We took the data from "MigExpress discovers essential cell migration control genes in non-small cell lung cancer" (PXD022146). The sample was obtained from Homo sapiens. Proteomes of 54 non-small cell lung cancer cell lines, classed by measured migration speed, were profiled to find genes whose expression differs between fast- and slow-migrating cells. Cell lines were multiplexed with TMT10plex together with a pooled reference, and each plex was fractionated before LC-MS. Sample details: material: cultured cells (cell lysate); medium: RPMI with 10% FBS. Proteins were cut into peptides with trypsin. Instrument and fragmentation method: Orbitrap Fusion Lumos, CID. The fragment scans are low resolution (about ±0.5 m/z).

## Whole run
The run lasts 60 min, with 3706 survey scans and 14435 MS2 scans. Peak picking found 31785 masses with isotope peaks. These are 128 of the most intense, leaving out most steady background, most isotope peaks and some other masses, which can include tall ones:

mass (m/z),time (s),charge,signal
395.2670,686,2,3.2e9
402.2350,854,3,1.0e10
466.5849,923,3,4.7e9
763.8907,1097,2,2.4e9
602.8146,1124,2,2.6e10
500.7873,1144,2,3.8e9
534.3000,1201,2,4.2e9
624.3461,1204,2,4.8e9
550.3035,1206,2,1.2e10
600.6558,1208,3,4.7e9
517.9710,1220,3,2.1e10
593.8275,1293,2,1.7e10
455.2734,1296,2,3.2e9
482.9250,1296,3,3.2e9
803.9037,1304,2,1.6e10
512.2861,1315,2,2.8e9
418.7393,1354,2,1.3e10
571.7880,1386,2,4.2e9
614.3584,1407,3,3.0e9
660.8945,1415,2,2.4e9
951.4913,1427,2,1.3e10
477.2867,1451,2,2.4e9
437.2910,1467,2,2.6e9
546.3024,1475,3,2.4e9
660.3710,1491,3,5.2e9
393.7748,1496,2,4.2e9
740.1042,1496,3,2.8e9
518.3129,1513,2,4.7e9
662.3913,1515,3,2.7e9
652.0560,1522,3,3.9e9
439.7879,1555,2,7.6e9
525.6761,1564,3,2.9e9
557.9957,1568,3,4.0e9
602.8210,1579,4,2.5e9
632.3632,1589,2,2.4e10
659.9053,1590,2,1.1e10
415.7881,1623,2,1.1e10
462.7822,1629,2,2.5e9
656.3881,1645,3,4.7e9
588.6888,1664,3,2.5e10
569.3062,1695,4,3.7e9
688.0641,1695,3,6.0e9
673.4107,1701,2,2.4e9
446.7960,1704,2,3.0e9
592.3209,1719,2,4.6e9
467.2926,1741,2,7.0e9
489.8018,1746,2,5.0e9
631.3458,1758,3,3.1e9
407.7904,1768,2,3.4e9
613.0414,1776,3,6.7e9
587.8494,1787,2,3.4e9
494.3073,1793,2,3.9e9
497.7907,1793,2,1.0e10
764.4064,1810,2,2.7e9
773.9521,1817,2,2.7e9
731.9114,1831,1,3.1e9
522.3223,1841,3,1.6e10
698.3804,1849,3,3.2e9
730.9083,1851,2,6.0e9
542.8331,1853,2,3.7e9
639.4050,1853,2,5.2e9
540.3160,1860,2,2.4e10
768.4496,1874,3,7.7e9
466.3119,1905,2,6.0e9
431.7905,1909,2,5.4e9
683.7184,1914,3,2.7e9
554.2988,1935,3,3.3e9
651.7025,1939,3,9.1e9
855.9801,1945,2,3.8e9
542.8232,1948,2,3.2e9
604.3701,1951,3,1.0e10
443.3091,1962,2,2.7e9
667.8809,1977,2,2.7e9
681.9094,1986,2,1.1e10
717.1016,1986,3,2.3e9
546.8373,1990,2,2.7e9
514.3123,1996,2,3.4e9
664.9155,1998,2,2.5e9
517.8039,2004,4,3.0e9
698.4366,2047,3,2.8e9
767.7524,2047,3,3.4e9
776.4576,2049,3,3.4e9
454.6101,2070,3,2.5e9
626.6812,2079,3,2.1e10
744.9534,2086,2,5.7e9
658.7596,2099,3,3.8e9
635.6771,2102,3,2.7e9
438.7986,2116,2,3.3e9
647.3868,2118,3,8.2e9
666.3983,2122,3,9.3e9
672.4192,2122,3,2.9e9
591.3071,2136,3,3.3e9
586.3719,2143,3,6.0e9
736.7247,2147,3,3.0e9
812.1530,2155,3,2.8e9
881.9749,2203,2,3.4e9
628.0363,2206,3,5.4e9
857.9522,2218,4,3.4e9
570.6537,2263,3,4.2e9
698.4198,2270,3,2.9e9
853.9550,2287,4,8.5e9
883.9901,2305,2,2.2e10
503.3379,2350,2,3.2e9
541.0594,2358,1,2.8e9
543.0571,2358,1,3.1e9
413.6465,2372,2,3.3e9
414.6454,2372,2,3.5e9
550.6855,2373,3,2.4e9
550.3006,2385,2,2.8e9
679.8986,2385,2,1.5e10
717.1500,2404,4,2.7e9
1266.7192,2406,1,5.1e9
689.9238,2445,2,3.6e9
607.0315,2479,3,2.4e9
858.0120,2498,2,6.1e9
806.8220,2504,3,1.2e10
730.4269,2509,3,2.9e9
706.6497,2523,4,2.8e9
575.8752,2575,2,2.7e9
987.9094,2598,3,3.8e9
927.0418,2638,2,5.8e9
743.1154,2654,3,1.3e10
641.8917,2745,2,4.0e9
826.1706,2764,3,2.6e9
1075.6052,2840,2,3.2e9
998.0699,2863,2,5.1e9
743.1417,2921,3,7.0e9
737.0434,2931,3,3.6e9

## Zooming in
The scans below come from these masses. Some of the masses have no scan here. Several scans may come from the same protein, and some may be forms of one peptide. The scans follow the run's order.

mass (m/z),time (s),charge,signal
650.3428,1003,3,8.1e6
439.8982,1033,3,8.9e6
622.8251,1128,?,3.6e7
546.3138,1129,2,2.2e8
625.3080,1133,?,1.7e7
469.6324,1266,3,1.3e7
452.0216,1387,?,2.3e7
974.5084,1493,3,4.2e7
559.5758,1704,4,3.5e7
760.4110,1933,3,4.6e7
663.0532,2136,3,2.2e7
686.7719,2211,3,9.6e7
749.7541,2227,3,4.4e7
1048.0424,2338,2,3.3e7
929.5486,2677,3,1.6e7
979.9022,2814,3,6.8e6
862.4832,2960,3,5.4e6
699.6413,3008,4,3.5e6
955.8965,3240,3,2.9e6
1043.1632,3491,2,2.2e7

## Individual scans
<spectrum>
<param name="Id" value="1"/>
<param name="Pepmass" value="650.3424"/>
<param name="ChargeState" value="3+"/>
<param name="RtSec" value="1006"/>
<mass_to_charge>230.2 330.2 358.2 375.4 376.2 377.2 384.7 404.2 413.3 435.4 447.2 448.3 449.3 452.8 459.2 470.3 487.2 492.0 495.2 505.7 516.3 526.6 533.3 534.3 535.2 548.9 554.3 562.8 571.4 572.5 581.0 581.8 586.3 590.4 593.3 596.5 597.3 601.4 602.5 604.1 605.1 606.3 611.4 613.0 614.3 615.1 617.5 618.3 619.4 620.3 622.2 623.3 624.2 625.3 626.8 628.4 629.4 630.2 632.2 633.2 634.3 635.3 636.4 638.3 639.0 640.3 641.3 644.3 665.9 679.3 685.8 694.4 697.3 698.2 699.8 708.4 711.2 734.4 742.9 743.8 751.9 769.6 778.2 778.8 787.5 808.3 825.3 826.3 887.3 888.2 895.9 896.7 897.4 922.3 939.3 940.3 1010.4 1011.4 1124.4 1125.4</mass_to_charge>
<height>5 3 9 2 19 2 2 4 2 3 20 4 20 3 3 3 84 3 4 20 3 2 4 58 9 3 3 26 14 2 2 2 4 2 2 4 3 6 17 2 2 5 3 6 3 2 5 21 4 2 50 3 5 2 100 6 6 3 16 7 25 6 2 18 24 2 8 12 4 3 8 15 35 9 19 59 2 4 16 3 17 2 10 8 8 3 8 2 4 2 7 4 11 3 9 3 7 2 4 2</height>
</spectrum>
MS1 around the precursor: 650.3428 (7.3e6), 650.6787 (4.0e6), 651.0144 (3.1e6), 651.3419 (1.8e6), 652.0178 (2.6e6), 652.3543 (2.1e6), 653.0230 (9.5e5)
Fragment matches:
y1	376.2
y2	447.2
y3	534.3
y4	697.3
y6	939.3
b2	358.2
b3	495.2
b4	624.2
b5	711.2
b7	897.4
b7++	449.3
b8	1010.4
b8++	505.7
b9++	562.8
b10++	626.8
b11++	708.4
b12++	751.9
y3-H2O	516.3
y4-H2O	679.3
b4-H2O	606.3
b12-H2O++	742.9
a2	330.2
b10-NH3++ or b10-H2O++	618.3
b11-NH3++ or b11-H2O++	699.8
y5 or y13++	825.3
precursor-H2O+++	644.3
y1 isotope	377.2
y2 isotope	448.3
y3 isotope	535.2
b4 isotope	625.3
y4 isotope	698.2
y6 isotope	940.3
b8 isotope	1011.4
Proposed peptide: (+229.16)-AGHESGELNQYSAK(+229.16) (prob. 99%)

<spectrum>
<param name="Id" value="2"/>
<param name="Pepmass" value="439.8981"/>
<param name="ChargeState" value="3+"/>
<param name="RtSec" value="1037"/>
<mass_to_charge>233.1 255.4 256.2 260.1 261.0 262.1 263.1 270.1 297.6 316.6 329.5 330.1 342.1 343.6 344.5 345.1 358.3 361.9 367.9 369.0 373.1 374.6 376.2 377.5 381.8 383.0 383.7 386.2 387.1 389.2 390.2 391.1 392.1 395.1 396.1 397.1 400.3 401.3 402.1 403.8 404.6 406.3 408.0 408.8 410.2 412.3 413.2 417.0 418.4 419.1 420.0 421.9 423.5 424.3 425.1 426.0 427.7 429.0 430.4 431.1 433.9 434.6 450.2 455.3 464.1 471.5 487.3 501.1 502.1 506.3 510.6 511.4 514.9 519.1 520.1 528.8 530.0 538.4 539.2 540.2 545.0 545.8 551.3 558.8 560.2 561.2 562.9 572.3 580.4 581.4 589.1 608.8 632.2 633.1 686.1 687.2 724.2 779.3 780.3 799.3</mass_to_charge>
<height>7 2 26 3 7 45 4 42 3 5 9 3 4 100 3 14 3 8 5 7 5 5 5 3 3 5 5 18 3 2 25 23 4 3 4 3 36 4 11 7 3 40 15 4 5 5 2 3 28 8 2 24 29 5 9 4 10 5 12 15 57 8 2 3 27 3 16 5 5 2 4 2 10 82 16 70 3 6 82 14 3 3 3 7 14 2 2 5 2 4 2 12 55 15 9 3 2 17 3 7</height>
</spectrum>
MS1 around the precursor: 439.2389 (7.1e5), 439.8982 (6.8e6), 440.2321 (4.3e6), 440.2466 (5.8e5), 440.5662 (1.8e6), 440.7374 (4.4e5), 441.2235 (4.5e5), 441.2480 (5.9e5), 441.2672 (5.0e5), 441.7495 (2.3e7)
Fragment matches:
y2	262.1
y3	391.1
y4	519.1
y5	632.2
y6	779.3
y6++	390.2
y8++	487.3
b1	345.1
b2	402.1
b3	539.2
b3++	270.1
b4	686.1
b4++	343.6
b5	799.3
b5++	400.3
b6++	464.1
b7++	528.8
precursor-H2O+++	433.9
y3 isotope	392.1
y4 isotope	520.1
b3 isotope	540.2
y5 isotope	633.1
b4 isotope	687.2
y6 isotope	780.3
Proposed peptide: (+229.16)-DGHFLQESR (prob. 99%)

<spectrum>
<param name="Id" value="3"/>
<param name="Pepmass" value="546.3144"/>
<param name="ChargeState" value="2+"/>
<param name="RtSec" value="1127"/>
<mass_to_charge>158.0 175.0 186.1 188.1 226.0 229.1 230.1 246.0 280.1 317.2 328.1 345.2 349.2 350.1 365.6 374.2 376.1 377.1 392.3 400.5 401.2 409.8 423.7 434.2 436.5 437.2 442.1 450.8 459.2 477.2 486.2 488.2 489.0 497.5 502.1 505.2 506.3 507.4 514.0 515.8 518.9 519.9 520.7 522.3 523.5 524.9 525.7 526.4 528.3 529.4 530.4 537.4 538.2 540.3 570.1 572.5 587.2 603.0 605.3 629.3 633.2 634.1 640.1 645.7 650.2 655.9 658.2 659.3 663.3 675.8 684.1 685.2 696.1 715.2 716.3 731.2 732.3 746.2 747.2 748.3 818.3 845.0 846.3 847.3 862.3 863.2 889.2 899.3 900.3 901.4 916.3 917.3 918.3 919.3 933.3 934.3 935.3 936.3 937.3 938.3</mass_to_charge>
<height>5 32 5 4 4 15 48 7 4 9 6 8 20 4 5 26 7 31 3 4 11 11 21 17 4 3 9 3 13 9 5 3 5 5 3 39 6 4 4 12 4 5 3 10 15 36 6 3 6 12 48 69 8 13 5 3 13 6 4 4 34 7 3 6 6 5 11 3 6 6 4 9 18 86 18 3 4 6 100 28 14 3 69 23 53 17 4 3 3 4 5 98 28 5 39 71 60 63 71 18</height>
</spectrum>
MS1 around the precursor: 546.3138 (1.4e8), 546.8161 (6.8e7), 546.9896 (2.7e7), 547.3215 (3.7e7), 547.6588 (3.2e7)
Fragment matches:
y1	175.0
y2	246.0
y3	345.2
y4	459.2
y4++	230.1
y5	587.2
y6	658.2
y7	715.2
b1	377.1
b2	434.2
b3	505.2
b4	633.2
b5	747.2
b6	846.3
b7	917.3
y1-NH3	158.0
y2-NH3	229.1
y3-NH3	328.1
y4-NH3	442.1
b7-H2O	899.3
a1	349.2
a3	477.2
precursor-H2O++	537.4
b3 isotope	506.3
b4 isotope	634.1
y6 isotope	659.3
y7 isotope	716.3
b5 isotope	748.3
b6 isotope	847.3
b7 isotope	918.3
Proposed peptide: (+229.16)-FGAQNVAR (prob. 99%)

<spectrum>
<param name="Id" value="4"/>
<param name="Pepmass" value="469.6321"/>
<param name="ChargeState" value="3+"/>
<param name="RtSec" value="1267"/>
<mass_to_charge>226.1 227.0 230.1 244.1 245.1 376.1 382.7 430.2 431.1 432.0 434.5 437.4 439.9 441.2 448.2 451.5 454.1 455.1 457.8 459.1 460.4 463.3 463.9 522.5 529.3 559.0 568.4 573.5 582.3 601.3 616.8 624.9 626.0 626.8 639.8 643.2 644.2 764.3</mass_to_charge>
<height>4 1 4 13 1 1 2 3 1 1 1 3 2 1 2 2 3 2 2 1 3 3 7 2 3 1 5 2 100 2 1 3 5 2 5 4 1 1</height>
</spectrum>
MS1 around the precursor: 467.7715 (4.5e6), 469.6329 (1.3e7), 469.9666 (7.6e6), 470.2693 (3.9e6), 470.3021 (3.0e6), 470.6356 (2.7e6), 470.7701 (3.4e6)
Fragment matches: no assignments
Proposed peptide: unassigned

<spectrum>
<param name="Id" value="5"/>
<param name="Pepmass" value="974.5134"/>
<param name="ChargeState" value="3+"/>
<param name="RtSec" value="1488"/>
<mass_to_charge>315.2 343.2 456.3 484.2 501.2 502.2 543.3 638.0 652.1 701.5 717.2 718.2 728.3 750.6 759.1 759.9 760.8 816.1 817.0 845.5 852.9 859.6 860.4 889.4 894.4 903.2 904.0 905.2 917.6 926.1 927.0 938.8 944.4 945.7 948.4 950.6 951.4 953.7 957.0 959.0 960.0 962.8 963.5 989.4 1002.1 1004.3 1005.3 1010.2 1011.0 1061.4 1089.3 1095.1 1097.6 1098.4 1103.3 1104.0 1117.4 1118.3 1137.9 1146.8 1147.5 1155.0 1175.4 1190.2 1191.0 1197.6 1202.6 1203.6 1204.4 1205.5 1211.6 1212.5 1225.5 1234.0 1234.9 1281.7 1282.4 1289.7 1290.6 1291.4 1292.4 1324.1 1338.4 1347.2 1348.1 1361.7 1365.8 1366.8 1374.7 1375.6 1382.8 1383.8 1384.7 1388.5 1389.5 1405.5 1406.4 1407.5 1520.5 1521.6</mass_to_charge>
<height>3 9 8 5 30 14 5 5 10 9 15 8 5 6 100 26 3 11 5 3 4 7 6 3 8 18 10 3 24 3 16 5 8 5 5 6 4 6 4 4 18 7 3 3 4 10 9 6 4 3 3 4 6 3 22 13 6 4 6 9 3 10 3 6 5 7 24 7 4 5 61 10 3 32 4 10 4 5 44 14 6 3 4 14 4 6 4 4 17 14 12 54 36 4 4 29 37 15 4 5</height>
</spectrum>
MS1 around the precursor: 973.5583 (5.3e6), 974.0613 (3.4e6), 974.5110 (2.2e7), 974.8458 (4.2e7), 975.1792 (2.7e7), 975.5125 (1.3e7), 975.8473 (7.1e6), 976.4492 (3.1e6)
Fragment matches:
y4	501.2
y6	717.2
y9	1004.3
y10	1117.4
y13	1405.5
y14	1520.5
y19++	1155.0
y20++	1190.2
y21++	1234.0
y22++	1290.6
b1	343.2
b2	456.3
b3	543.3
b5	728.3
b8++	652.1
b9++	701.5
b10++	759.1
b11++	816.1
b14++	960.0
b17++	1103.3
b18++	1146.8
b19++	1211.6
y13-NH3	1388.5
b13-NH3++ or b13-H2O++	894.4
y8 or b13++	903.2
b19-NH3++ or b19-H2O++	1202.6
y4 isotope	502.2
y6 isotope	718.2
y10 isotope	1118.3
y13-NH3 isotope	1389.5
y14 isotope	1521.6
Proposed peptide: (+229.16)-IISANGC(+57.02)K(+229.16)VDNSSLTGESEPQTR (prob. 99%)

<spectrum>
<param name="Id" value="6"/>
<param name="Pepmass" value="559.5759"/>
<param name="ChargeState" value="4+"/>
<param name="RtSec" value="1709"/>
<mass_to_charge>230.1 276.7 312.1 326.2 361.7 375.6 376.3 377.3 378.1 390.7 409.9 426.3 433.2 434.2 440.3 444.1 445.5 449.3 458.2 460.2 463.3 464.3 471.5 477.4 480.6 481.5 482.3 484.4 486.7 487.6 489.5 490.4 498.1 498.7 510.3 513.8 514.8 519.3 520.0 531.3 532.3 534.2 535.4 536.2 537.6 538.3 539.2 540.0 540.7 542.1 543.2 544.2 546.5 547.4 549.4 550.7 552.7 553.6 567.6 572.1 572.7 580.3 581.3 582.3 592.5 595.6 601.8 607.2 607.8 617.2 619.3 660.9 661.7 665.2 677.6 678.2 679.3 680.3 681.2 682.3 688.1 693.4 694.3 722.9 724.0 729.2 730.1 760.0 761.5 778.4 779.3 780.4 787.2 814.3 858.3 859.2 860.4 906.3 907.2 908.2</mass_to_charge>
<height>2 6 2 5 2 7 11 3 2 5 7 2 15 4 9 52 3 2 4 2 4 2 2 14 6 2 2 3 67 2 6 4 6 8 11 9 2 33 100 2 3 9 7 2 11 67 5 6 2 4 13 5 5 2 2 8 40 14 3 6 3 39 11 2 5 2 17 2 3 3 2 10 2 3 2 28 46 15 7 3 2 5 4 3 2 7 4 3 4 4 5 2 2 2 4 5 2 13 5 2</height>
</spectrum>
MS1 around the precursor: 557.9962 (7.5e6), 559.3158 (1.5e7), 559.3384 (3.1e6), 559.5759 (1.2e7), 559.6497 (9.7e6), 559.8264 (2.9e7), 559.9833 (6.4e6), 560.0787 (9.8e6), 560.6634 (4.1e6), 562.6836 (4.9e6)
Fragment matches:
y1	376.3
y2	433.2
y3	580.3
y4	679.3
y5	778.4
y6++	458.2
y8+++	444.1
y9++	722.9
b2	460.2
b3	678.2
b5	906.3
b7++	660.9
b8+++	486.7
b10+++	552.7
b11+++	601.8
y10+++ or b9+++	520.0
y1 isotope	377.3
y2 isotope	434.2
y3 isotope	581.3
y4 isotope	680.3
b5 isotope	907.2
Proposed peptide: (+229.16)-TEW(+31.99)LDGK(+229.16)HVVFGK(+229.16) (prob. 90%)

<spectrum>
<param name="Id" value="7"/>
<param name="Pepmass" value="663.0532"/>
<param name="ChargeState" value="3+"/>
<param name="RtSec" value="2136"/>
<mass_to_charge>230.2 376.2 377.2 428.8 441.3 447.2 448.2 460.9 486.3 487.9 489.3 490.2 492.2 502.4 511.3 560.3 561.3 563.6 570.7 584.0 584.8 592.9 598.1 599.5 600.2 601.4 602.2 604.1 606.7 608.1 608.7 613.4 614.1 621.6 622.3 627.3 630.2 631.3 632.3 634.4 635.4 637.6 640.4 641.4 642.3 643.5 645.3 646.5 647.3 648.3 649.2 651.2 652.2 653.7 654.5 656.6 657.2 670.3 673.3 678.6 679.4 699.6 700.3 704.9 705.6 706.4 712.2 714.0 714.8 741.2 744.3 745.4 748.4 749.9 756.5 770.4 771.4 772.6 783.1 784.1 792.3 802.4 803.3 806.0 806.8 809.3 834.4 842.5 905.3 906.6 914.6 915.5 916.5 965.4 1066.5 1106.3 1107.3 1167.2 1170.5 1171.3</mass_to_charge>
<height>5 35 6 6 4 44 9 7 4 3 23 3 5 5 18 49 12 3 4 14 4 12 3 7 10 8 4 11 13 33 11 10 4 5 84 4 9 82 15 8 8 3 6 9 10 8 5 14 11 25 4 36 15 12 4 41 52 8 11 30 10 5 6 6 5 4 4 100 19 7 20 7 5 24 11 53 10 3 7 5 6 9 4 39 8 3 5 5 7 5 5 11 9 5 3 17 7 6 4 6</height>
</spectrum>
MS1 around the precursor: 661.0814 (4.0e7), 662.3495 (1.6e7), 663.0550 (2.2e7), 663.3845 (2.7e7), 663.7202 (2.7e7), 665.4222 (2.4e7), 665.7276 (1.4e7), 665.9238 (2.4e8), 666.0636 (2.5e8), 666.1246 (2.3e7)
Fragment matches:
y1	376.2
y2	489.3
y3	560.3
y4	631.3
y5	744.3
y12++	704.9
y13++	748.4
y14++	806.0
b2	492.2
b6	792.3
b7	905.3
b9	1106.3
b10++	622.3
b11++	678.6
b12++	714.0
b13++	749.9
y11-H2O++	646.5
b10-H2O++ or y4-H2O	613.4
precursor-H2O+++	657.2
y2 isotope	490.2
y3 isotope	561.3
y4 isotope	632.3
y5 isotope	745.4
b9 isotope	1107.3
Proposed peptide: (+229.16)-FDSVGGLSNHIAALK(+229.16) (prob. 99%)

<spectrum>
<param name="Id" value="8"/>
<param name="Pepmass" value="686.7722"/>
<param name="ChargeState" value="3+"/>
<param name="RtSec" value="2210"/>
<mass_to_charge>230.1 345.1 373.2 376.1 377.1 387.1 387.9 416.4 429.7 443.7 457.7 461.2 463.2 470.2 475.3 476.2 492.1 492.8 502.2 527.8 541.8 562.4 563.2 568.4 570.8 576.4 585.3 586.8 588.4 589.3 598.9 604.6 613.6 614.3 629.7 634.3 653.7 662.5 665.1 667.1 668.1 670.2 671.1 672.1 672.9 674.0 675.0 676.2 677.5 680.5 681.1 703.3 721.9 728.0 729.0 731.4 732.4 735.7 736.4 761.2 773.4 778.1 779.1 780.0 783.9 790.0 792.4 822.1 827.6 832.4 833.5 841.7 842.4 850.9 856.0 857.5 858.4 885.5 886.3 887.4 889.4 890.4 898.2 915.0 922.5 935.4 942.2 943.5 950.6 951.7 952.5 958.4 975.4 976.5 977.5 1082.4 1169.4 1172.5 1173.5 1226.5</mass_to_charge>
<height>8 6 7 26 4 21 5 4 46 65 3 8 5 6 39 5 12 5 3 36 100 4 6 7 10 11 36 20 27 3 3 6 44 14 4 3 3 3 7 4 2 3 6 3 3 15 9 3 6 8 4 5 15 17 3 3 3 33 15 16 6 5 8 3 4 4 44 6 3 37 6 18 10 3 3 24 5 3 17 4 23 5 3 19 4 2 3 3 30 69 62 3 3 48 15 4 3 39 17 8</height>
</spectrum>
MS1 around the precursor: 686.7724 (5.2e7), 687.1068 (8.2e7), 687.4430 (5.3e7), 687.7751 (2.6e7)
Fragment matches:
y1	376.1
y2	475.3
y3	588.4
y5	832.4
y6	889.4
y7	976.5
y9	1172.5
y9++	586.8
y11++	822.1
y12++	857.5
b1	345.1
b3	773.4
b3++	387.1
b4	886.3
b4++	443.7
b5++	492.1
b6++	541.8
b7++	585.3
b8++	613.6
b10++	735.7
b11++	792.4
b12++	841.7
b7-H2O++	576.4
y1 isotope	377.1
y2 isotope	476.2
y3 isotope	589.3
y5 isotope	833.5
b4 isotope	887.4
y6 isotope	890.4
y7 isotope	977.5
y9 isotope	1173.5
Proposed peptide: (+229.16)-DAK(+229.16)IPVSGPFLVK(+229.16) (prob. 99%)

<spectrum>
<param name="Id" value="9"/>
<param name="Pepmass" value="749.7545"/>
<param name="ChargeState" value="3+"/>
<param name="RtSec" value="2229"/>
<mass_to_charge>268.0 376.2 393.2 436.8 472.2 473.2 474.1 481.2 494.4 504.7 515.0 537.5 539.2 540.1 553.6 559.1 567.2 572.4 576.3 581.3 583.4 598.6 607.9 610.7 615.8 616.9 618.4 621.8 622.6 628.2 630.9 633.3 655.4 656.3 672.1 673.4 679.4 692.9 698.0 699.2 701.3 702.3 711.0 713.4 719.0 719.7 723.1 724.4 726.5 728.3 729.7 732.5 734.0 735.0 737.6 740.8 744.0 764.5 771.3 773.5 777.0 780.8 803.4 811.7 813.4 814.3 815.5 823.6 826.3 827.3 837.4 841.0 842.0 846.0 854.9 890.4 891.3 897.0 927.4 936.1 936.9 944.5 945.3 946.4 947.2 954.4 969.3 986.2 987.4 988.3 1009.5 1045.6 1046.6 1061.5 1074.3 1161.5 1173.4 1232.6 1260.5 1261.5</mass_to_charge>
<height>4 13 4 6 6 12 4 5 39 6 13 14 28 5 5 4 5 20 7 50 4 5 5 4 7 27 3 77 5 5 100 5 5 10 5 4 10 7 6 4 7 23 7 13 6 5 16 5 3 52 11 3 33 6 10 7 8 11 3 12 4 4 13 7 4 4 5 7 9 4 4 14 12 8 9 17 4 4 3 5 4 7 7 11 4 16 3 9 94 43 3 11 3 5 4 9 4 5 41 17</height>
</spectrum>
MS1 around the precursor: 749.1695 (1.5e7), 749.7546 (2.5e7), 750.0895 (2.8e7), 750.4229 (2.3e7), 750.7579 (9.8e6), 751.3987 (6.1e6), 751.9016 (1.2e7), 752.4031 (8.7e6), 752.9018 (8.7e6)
Fragment matches:
y1	376.2
y2	539.2
y3	702.3
y4	803.4
y5	890.4
y6	987.4
y6++	494.4
b5	814.3
b7++	537.5
b8	1161.5
b8++	581.3
b9	1260.5
b9++	630.9
b10++	679.4
b11++	723.1
b12++	773.5
b13++	854.9
b9-H2O++	621.8
b12-H2O++	764.5
b8-H2O++ or b3	572.4
precursor-H2O+++	744.0
y2 isotope	540.1
y5 isotope	891.3
y6 isotope	988.3
b9 isotope	1261.5
Proposed peptide: (+229.16)-ERGLEFLSVPSTYYK(+229.16) (prob. 99%)

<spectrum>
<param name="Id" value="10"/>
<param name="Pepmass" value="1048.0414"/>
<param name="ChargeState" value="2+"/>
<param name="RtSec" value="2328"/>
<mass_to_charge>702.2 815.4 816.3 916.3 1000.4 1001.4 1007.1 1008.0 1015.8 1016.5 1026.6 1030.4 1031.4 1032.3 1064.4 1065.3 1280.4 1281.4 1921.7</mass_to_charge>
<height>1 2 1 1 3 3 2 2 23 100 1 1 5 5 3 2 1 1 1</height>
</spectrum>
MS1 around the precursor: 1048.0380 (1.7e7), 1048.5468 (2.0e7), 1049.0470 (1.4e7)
Fragment matches:
y9	1064.4
b4	702.2
b5	815.4
b7	1031.4
b5 isotope	816.3
y9 isotope	1065.3
Proposed peptide: (+229.16)-ALC(+57.02)QITDSTM(+15.99)LQAIER (prob. 90%)

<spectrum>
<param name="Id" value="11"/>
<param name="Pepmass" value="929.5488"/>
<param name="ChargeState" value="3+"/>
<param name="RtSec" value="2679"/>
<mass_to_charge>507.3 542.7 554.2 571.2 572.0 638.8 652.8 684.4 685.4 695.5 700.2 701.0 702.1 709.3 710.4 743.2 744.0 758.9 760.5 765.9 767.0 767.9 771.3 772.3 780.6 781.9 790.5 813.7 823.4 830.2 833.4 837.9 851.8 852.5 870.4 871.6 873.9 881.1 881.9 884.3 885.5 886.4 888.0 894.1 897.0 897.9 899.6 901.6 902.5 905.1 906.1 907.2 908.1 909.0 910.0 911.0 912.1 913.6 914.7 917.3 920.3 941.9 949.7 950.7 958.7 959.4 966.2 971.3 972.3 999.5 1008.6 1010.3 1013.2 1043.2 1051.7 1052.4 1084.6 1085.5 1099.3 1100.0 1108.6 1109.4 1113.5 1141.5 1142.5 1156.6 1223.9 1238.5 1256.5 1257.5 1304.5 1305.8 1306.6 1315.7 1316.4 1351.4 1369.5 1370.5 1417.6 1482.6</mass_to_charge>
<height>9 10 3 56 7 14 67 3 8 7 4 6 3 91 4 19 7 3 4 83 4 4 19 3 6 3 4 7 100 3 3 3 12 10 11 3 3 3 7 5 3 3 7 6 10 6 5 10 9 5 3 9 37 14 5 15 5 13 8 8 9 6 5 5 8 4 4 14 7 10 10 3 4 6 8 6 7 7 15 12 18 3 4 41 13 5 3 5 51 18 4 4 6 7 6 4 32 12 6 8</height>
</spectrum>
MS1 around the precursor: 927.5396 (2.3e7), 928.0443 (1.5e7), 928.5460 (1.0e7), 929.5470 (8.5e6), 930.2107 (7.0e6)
Fragment matches:
y5	571.2
y6	684.4
y7	771.3
y8	870.4
y9	971.3
y11	1141.5
y12	1256.5
y13	1369.5
y13++	685.4
y14	1482.6
b5++	507.3
b8	1304.5
b8++	652.8
b9	1417.6
b9++	709.3
b10++	765.9
b13++	908.1
b15++	1008.6
b17++	1108.6
b21++	1306.6
b15-H2O++	999.5
b6++ or y10++	542.7
y15++ or b11++	823.4
y16++ or b12++	851.8
b17-NH3++ or b17-H2O++	1100.0
y5 isotope	572.0
y7 isotope	772.3
y8 isotope	871.6
y9 isotope	972.3
y11 isotope	1142.5
y12 isotope	1257.5
y13 isotope	1370.5
Proposed peptide: (+229.16)-QK(+229.16)ALNAGYILN(+0.98)GLTVSIPGLER (prob. 40%)

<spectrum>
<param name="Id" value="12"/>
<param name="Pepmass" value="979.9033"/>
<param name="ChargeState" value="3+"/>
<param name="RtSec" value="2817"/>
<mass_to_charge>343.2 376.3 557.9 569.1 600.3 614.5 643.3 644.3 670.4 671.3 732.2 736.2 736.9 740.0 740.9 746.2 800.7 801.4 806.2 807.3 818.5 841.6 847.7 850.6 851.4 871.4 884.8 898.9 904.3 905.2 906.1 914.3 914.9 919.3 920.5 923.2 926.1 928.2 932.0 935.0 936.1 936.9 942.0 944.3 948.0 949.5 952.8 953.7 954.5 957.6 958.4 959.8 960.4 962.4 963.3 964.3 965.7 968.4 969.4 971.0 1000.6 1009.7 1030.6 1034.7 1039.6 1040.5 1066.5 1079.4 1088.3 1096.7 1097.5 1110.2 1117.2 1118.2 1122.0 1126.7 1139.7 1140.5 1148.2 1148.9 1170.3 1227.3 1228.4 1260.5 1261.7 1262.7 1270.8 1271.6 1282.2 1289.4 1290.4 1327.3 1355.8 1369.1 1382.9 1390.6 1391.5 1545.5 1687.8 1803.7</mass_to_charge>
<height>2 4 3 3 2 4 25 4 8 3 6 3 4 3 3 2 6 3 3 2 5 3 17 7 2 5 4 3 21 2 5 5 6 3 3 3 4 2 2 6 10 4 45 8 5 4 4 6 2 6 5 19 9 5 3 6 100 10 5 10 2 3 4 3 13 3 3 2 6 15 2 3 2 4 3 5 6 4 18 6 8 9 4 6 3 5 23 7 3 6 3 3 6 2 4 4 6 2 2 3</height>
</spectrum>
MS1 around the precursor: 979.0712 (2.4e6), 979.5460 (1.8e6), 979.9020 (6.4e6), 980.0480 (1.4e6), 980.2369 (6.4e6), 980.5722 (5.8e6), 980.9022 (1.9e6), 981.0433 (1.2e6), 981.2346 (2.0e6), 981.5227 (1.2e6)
Fragment matches: no assignments
Proposed peptide: not identified

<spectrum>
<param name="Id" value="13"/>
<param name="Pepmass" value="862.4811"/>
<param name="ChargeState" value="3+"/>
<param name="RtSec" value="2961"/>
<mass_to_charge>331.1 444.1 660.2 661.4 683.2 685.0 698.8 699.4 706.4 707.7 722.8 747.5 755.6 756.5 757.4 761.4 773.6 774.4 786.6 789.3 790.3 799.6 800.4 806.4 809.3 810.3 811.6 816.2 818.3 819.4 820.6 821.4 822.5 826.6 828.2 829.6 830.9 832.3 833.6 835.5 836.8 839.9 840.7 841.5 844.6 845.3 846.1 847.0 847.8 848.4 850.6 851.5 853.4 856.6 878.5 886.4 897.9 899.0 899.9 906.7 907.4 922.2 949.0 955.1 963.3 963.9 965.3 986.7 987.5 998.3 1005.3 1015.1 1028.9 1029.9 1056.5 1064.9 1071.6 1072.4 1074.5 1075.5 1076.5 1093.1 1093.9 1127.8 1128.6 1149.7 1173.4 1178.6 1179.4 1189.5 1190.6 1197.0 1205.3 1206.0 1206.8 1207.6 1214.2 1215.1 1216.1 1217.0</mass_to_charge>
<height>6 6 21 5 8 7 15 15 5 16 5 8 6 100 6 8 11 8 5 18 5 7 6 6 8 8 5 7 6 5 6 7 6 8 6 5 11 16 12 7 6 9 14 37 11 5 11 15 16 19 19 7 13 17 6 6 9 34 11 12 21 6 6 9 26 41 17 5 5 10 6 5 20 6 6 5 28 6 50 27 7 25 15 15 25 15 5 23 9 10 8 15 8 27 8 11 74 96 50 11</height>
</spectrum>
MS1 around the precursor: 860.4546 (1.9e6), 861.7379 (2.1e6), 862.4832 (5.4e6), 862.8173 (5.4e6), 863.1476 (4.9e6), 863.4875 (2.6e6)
Fragment matches:
y7	886.4
y8	987.5
y9	1074.5
y10	1189.5
y13++	899.0
y16++	1071.6
b1	331.1
b2	444.1
b5	789.3
b8++	698.8
b9++	756.5
b11++	850.6
b12++	906.7
b14++	1028.9
b15++	1093.1
b16++	1149.7
b17++	1206.0
b11-H2O++	841.5
y5 or b4	660.2
y14++ or b13++	963.3
precursor-H2O+++	856.6
b5 isotope	790.3
y9 isotope	1075.5
y10 isotope	1190.6
Proposed peptide: (+229.16)-TLSEESYK(+229.16)DSTLIMQLLR (prob. 99%)

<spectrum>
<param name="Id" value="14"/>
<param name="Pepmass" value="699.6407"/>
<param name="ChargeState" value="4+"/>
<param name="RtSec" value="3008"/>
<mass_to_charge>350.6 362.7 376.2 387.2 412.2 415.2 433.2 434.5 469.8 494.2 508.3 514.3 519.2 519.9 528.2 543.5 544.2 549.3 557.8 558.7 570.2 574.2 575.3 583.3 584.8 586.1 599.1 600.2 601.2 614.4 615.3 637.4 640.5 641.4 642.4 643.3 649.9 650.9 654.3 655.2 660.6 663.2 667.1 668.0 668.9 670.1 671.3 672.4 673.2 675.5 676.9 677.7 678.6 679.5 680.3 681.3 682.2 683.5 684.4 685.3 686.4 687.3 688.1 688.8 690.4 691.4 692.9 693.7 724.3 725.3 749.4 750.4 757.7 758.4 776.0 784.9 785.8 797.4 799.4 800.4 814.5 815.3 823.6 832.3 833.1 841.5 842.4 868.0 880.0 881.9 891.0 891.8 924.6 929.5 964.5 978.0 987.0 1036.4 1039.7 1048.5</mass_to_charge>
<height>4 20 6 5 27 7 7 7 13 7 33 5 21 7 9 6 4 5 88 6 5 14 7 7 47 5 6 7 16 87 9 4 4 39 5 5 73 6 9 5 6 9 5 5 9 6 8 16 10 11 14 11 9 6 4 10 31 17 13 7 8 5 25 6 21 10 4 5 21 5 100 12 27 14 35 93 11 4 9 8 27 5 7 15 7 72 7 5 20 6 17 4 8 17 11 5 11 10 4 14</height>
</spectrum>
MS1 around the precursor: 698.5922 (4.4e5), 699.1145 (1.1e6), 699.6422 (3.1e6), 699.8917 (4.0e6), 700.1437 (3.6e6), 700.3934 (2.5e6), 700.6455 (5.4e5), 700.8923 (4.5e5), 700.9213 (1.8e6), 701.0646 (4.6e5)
Fragment matches:
y1	376.2
y2	433.2
y3	570.2
y5	724.3
y5++	362.7
y6	823.6
y7++	469.8
y9++	584.8
y10++	641.4
y12++	749.4
y13++	784.9
y14++	841.5
y15++	891.0
y16++	964.5
y18++	1048.5
b2	514.3
b3	601.2
b5	797.4
b7++	508.3
b8++	557.8
b9++	614.4
b10++	649.9
b12++	758.4
b13++	814.5
b14++	880.0
b15++	929.5
b16++	987.0
b17++	1036.4
y5 isotope	725.3
Proposed peptide: (+229.16)-FHSVPAFVLATDLMVDVPGHGK(+229.16) (prob. 99%)

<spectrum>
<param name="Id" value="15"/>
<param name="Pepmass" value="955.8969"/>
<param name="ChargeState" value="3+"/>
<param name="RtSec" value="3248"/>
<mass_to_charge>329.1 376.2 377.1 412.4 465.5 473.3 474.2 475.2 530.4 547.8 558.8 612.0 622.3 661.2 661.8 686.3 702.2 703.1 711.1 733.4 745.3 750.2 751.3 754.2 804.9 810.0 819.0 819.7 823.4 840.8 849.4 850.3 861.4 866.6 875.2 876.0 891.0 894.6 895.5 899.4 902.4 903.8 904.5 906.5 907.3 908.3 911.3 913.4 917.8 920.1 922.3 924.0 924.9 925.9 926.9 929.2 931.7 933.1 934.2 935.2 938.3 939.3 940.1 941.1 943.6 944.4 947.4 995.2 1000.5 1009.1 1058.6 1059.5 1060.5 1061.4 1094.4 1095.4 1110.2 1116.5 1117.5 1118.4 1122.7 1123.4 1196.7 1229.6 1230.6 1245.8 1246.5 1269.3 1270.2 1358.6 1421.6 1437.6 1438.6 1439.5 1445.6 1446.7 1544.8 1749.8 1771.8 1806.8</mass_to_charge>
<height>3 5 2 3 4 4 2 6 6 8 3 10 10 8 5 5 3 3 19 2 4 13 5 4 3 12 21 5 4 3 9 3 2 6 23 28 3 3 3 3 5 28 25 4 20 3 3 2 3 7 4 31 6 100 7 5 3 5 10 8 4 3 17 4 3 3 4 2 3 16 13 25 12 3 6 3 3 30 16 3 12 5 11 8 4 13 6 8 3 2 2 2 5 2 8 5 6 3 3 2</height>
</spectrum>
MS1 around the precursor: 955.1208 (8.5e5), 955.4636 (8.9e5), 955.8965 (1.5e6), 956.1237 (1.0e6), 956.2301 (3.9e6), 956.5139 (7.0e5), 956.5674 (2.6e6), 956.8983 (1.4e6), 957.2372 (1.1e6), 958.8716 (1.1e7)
Fragment matches:
y1	376.2
y2	475.2
y3	622.3
y4	750.2
y5	849.4
y7	1059.5
y8	1116.5
y9	1229.6
y10	1358.6
y11	1445.6
y12	1544.8
y14	1771.8
y21++	1269.3
b1	329.1
b4	686.3
b5	823.4
b6	922.3
b8	1094.4
b8++	547.8
b9++	612.0
b10++	661.2
b11++	711.1
b13++	819.0
b14	1749.8
b14++	876.0
b15	1806.8
b15++	903.8
b17++	1009.1
b18++	1058.6
b19++	1122.7
b20++	1196.7
b21++	1245.8
b13-H2O++	810.0
y4 isotope	751.3
y5 isotope	850.3
y7 isotope	1060.5
b8 isotope	1095.4
y8 isotope	1117.5
y9 isotope	1230.6
y11 isotope	1446.7
Proposed peptide: (+229.16)-VPFIHVGN(+0.98)QVVSELGPIVQFVK(+229.16) (prob. 90%)

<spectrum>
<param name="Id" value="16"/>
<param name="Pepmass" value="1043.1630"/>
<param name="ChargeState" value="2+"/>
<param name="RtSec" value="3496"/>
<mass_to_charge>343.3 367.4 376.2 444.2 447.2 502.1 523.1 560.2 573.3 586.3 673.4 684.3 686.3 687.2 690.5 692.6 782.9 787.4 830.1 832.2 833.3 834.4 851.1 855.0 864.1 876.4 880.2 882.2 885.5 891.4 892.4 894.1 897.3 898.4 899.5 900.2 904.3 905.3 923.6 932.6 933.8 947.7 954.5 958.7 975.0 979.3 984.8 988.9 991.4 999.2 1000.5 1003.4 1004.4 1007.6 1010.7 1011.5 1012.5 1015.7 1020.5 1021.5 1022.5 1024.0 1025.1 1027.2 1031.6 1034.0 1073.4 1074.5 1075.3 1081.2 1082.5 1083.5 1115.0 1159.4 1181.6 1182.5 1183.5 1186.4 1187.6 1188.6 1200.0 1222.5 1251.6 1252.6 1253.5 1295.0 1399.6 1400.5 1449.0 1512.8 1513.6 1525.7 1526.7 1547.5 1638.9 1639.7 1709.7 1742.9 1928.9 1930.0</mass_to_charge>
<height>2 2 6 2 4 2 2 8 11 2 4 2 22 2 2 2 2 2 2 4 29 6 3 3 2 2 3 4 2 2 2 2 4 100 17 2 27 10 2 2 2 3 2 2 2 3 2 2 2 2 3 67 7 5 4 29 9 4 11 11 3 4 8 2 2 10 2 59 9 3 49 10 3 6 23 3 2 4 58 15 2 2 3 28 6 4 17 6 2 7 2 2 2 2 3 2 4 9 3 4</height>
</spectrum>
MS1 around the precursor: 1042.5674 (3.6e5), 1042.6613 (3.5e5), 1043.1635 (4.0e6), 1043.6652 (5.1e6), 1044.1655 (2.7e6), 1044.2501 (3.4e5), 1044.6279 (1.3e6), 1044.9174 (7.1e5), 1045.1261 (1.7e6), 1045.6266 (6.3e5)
Fragment matches:
y1	376.2
y2	447.2
y3	560.2
y4	673.4
y6	898.4
y7	1011.5
y8	1082.5
y9	1181.6
y10	1252.6
y11	1399.6
y12	1512.8
y14	1742.9
b2	444.2
b3	573.3
b4	686.3
b5	833.3
b6	904.3
b7	1003.4
b8	1074.5
b9	1187.6
b13	1638.9
a6	876.4
precursor-H2O++	1034.0
b4 isotope	687.2
b5 isotope	834.4
y6 isotope	899.5
b6 isotope	905.3
b7 isotope	1004.4
y7 isotope	1012.5
b8 isotope	1075.3
y8 isotope	1083.5
y9 isotope	1182.5
b9 isotope	1188.6
y10 isotope	1253.5
y11 isotope	1400.5
y12 isotope	1513.6
b13 isotope	1639.7
Proposed peptide: (+229.16)-ITELFAVALPQLLAK(+229.16) (prob. 99%)

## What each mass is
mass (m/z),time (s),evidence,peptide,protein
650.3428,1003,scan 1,(+229.16)-AGHESGELNQYSAK(+229.16),EIF3I
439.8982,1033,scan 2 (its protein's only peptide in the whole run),(+229.16)-DGHFLQESR,SYNC (rests on one peptide)
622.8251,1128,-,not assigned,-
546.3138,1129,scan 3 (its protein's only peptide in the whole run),(+229.16)-FGAQNVAR,TERF2IP (rests on one peptide)
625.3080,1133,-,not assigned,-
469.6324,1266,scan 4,not assigned,-
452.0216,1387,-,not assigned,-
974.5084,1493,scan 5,(+229.16)-IISANGC(+57.02)K(+229.16)VDNSSLTGESEPQTR,ATP1A1
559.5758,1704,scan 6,(+229.16)-TEW(+31.99)LDGK(+229.16)HVVFGK(+229.16),PPIA
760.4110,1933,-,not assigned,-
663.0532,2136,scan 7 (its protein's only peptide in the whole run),(+229.16)-FDSVGGLSNHIAALK(+229.16),ATAD2 (rests on one peptide)
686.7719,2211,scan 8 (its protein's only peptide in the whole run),(+229.16)-DAK(+229.16)IPVSGPFLVK(+229.16),IGF2BP3 (rests on one peptide)
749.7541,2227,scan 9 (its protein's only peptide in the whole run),(+229.16)-ERGLEFLSVPSTYYK(+229.16),HPD (rests on one peptide)
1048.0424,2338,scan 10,(+229.16)-ALC(+57.02)QITDSTM(+15.99)LQAIER,COPG1
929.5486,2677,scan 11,(+229.16)-QK(+229.16)ALNAGYILN(+0.98)GLTVSIPGLER (only a guess),"COPG1, if the peptide is right"
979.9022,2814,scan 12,not assigned,-
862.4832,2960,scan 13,(+229.16)-TLSEESYK(+229.16)DSTLIMQLLR,YWHAZ (or a close relative)
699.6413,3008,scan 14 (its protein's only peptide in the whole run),(+229.16)-FHSVPAFVLATDLMVDVPGHGK(+229.16),L3HYPDH (rests on one peptide)
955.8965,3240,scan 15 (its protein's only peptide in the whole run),(+229.16)-VPFIHVGN(+0.98)QVVSELGPIVQFVK(+229.16),MTX2 (rests on one peptide)
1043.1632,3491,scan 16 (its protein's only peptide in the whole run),(+229.16)-ITELFAVALPQLLAK(+229.16),STAG2 (rests on one peptide)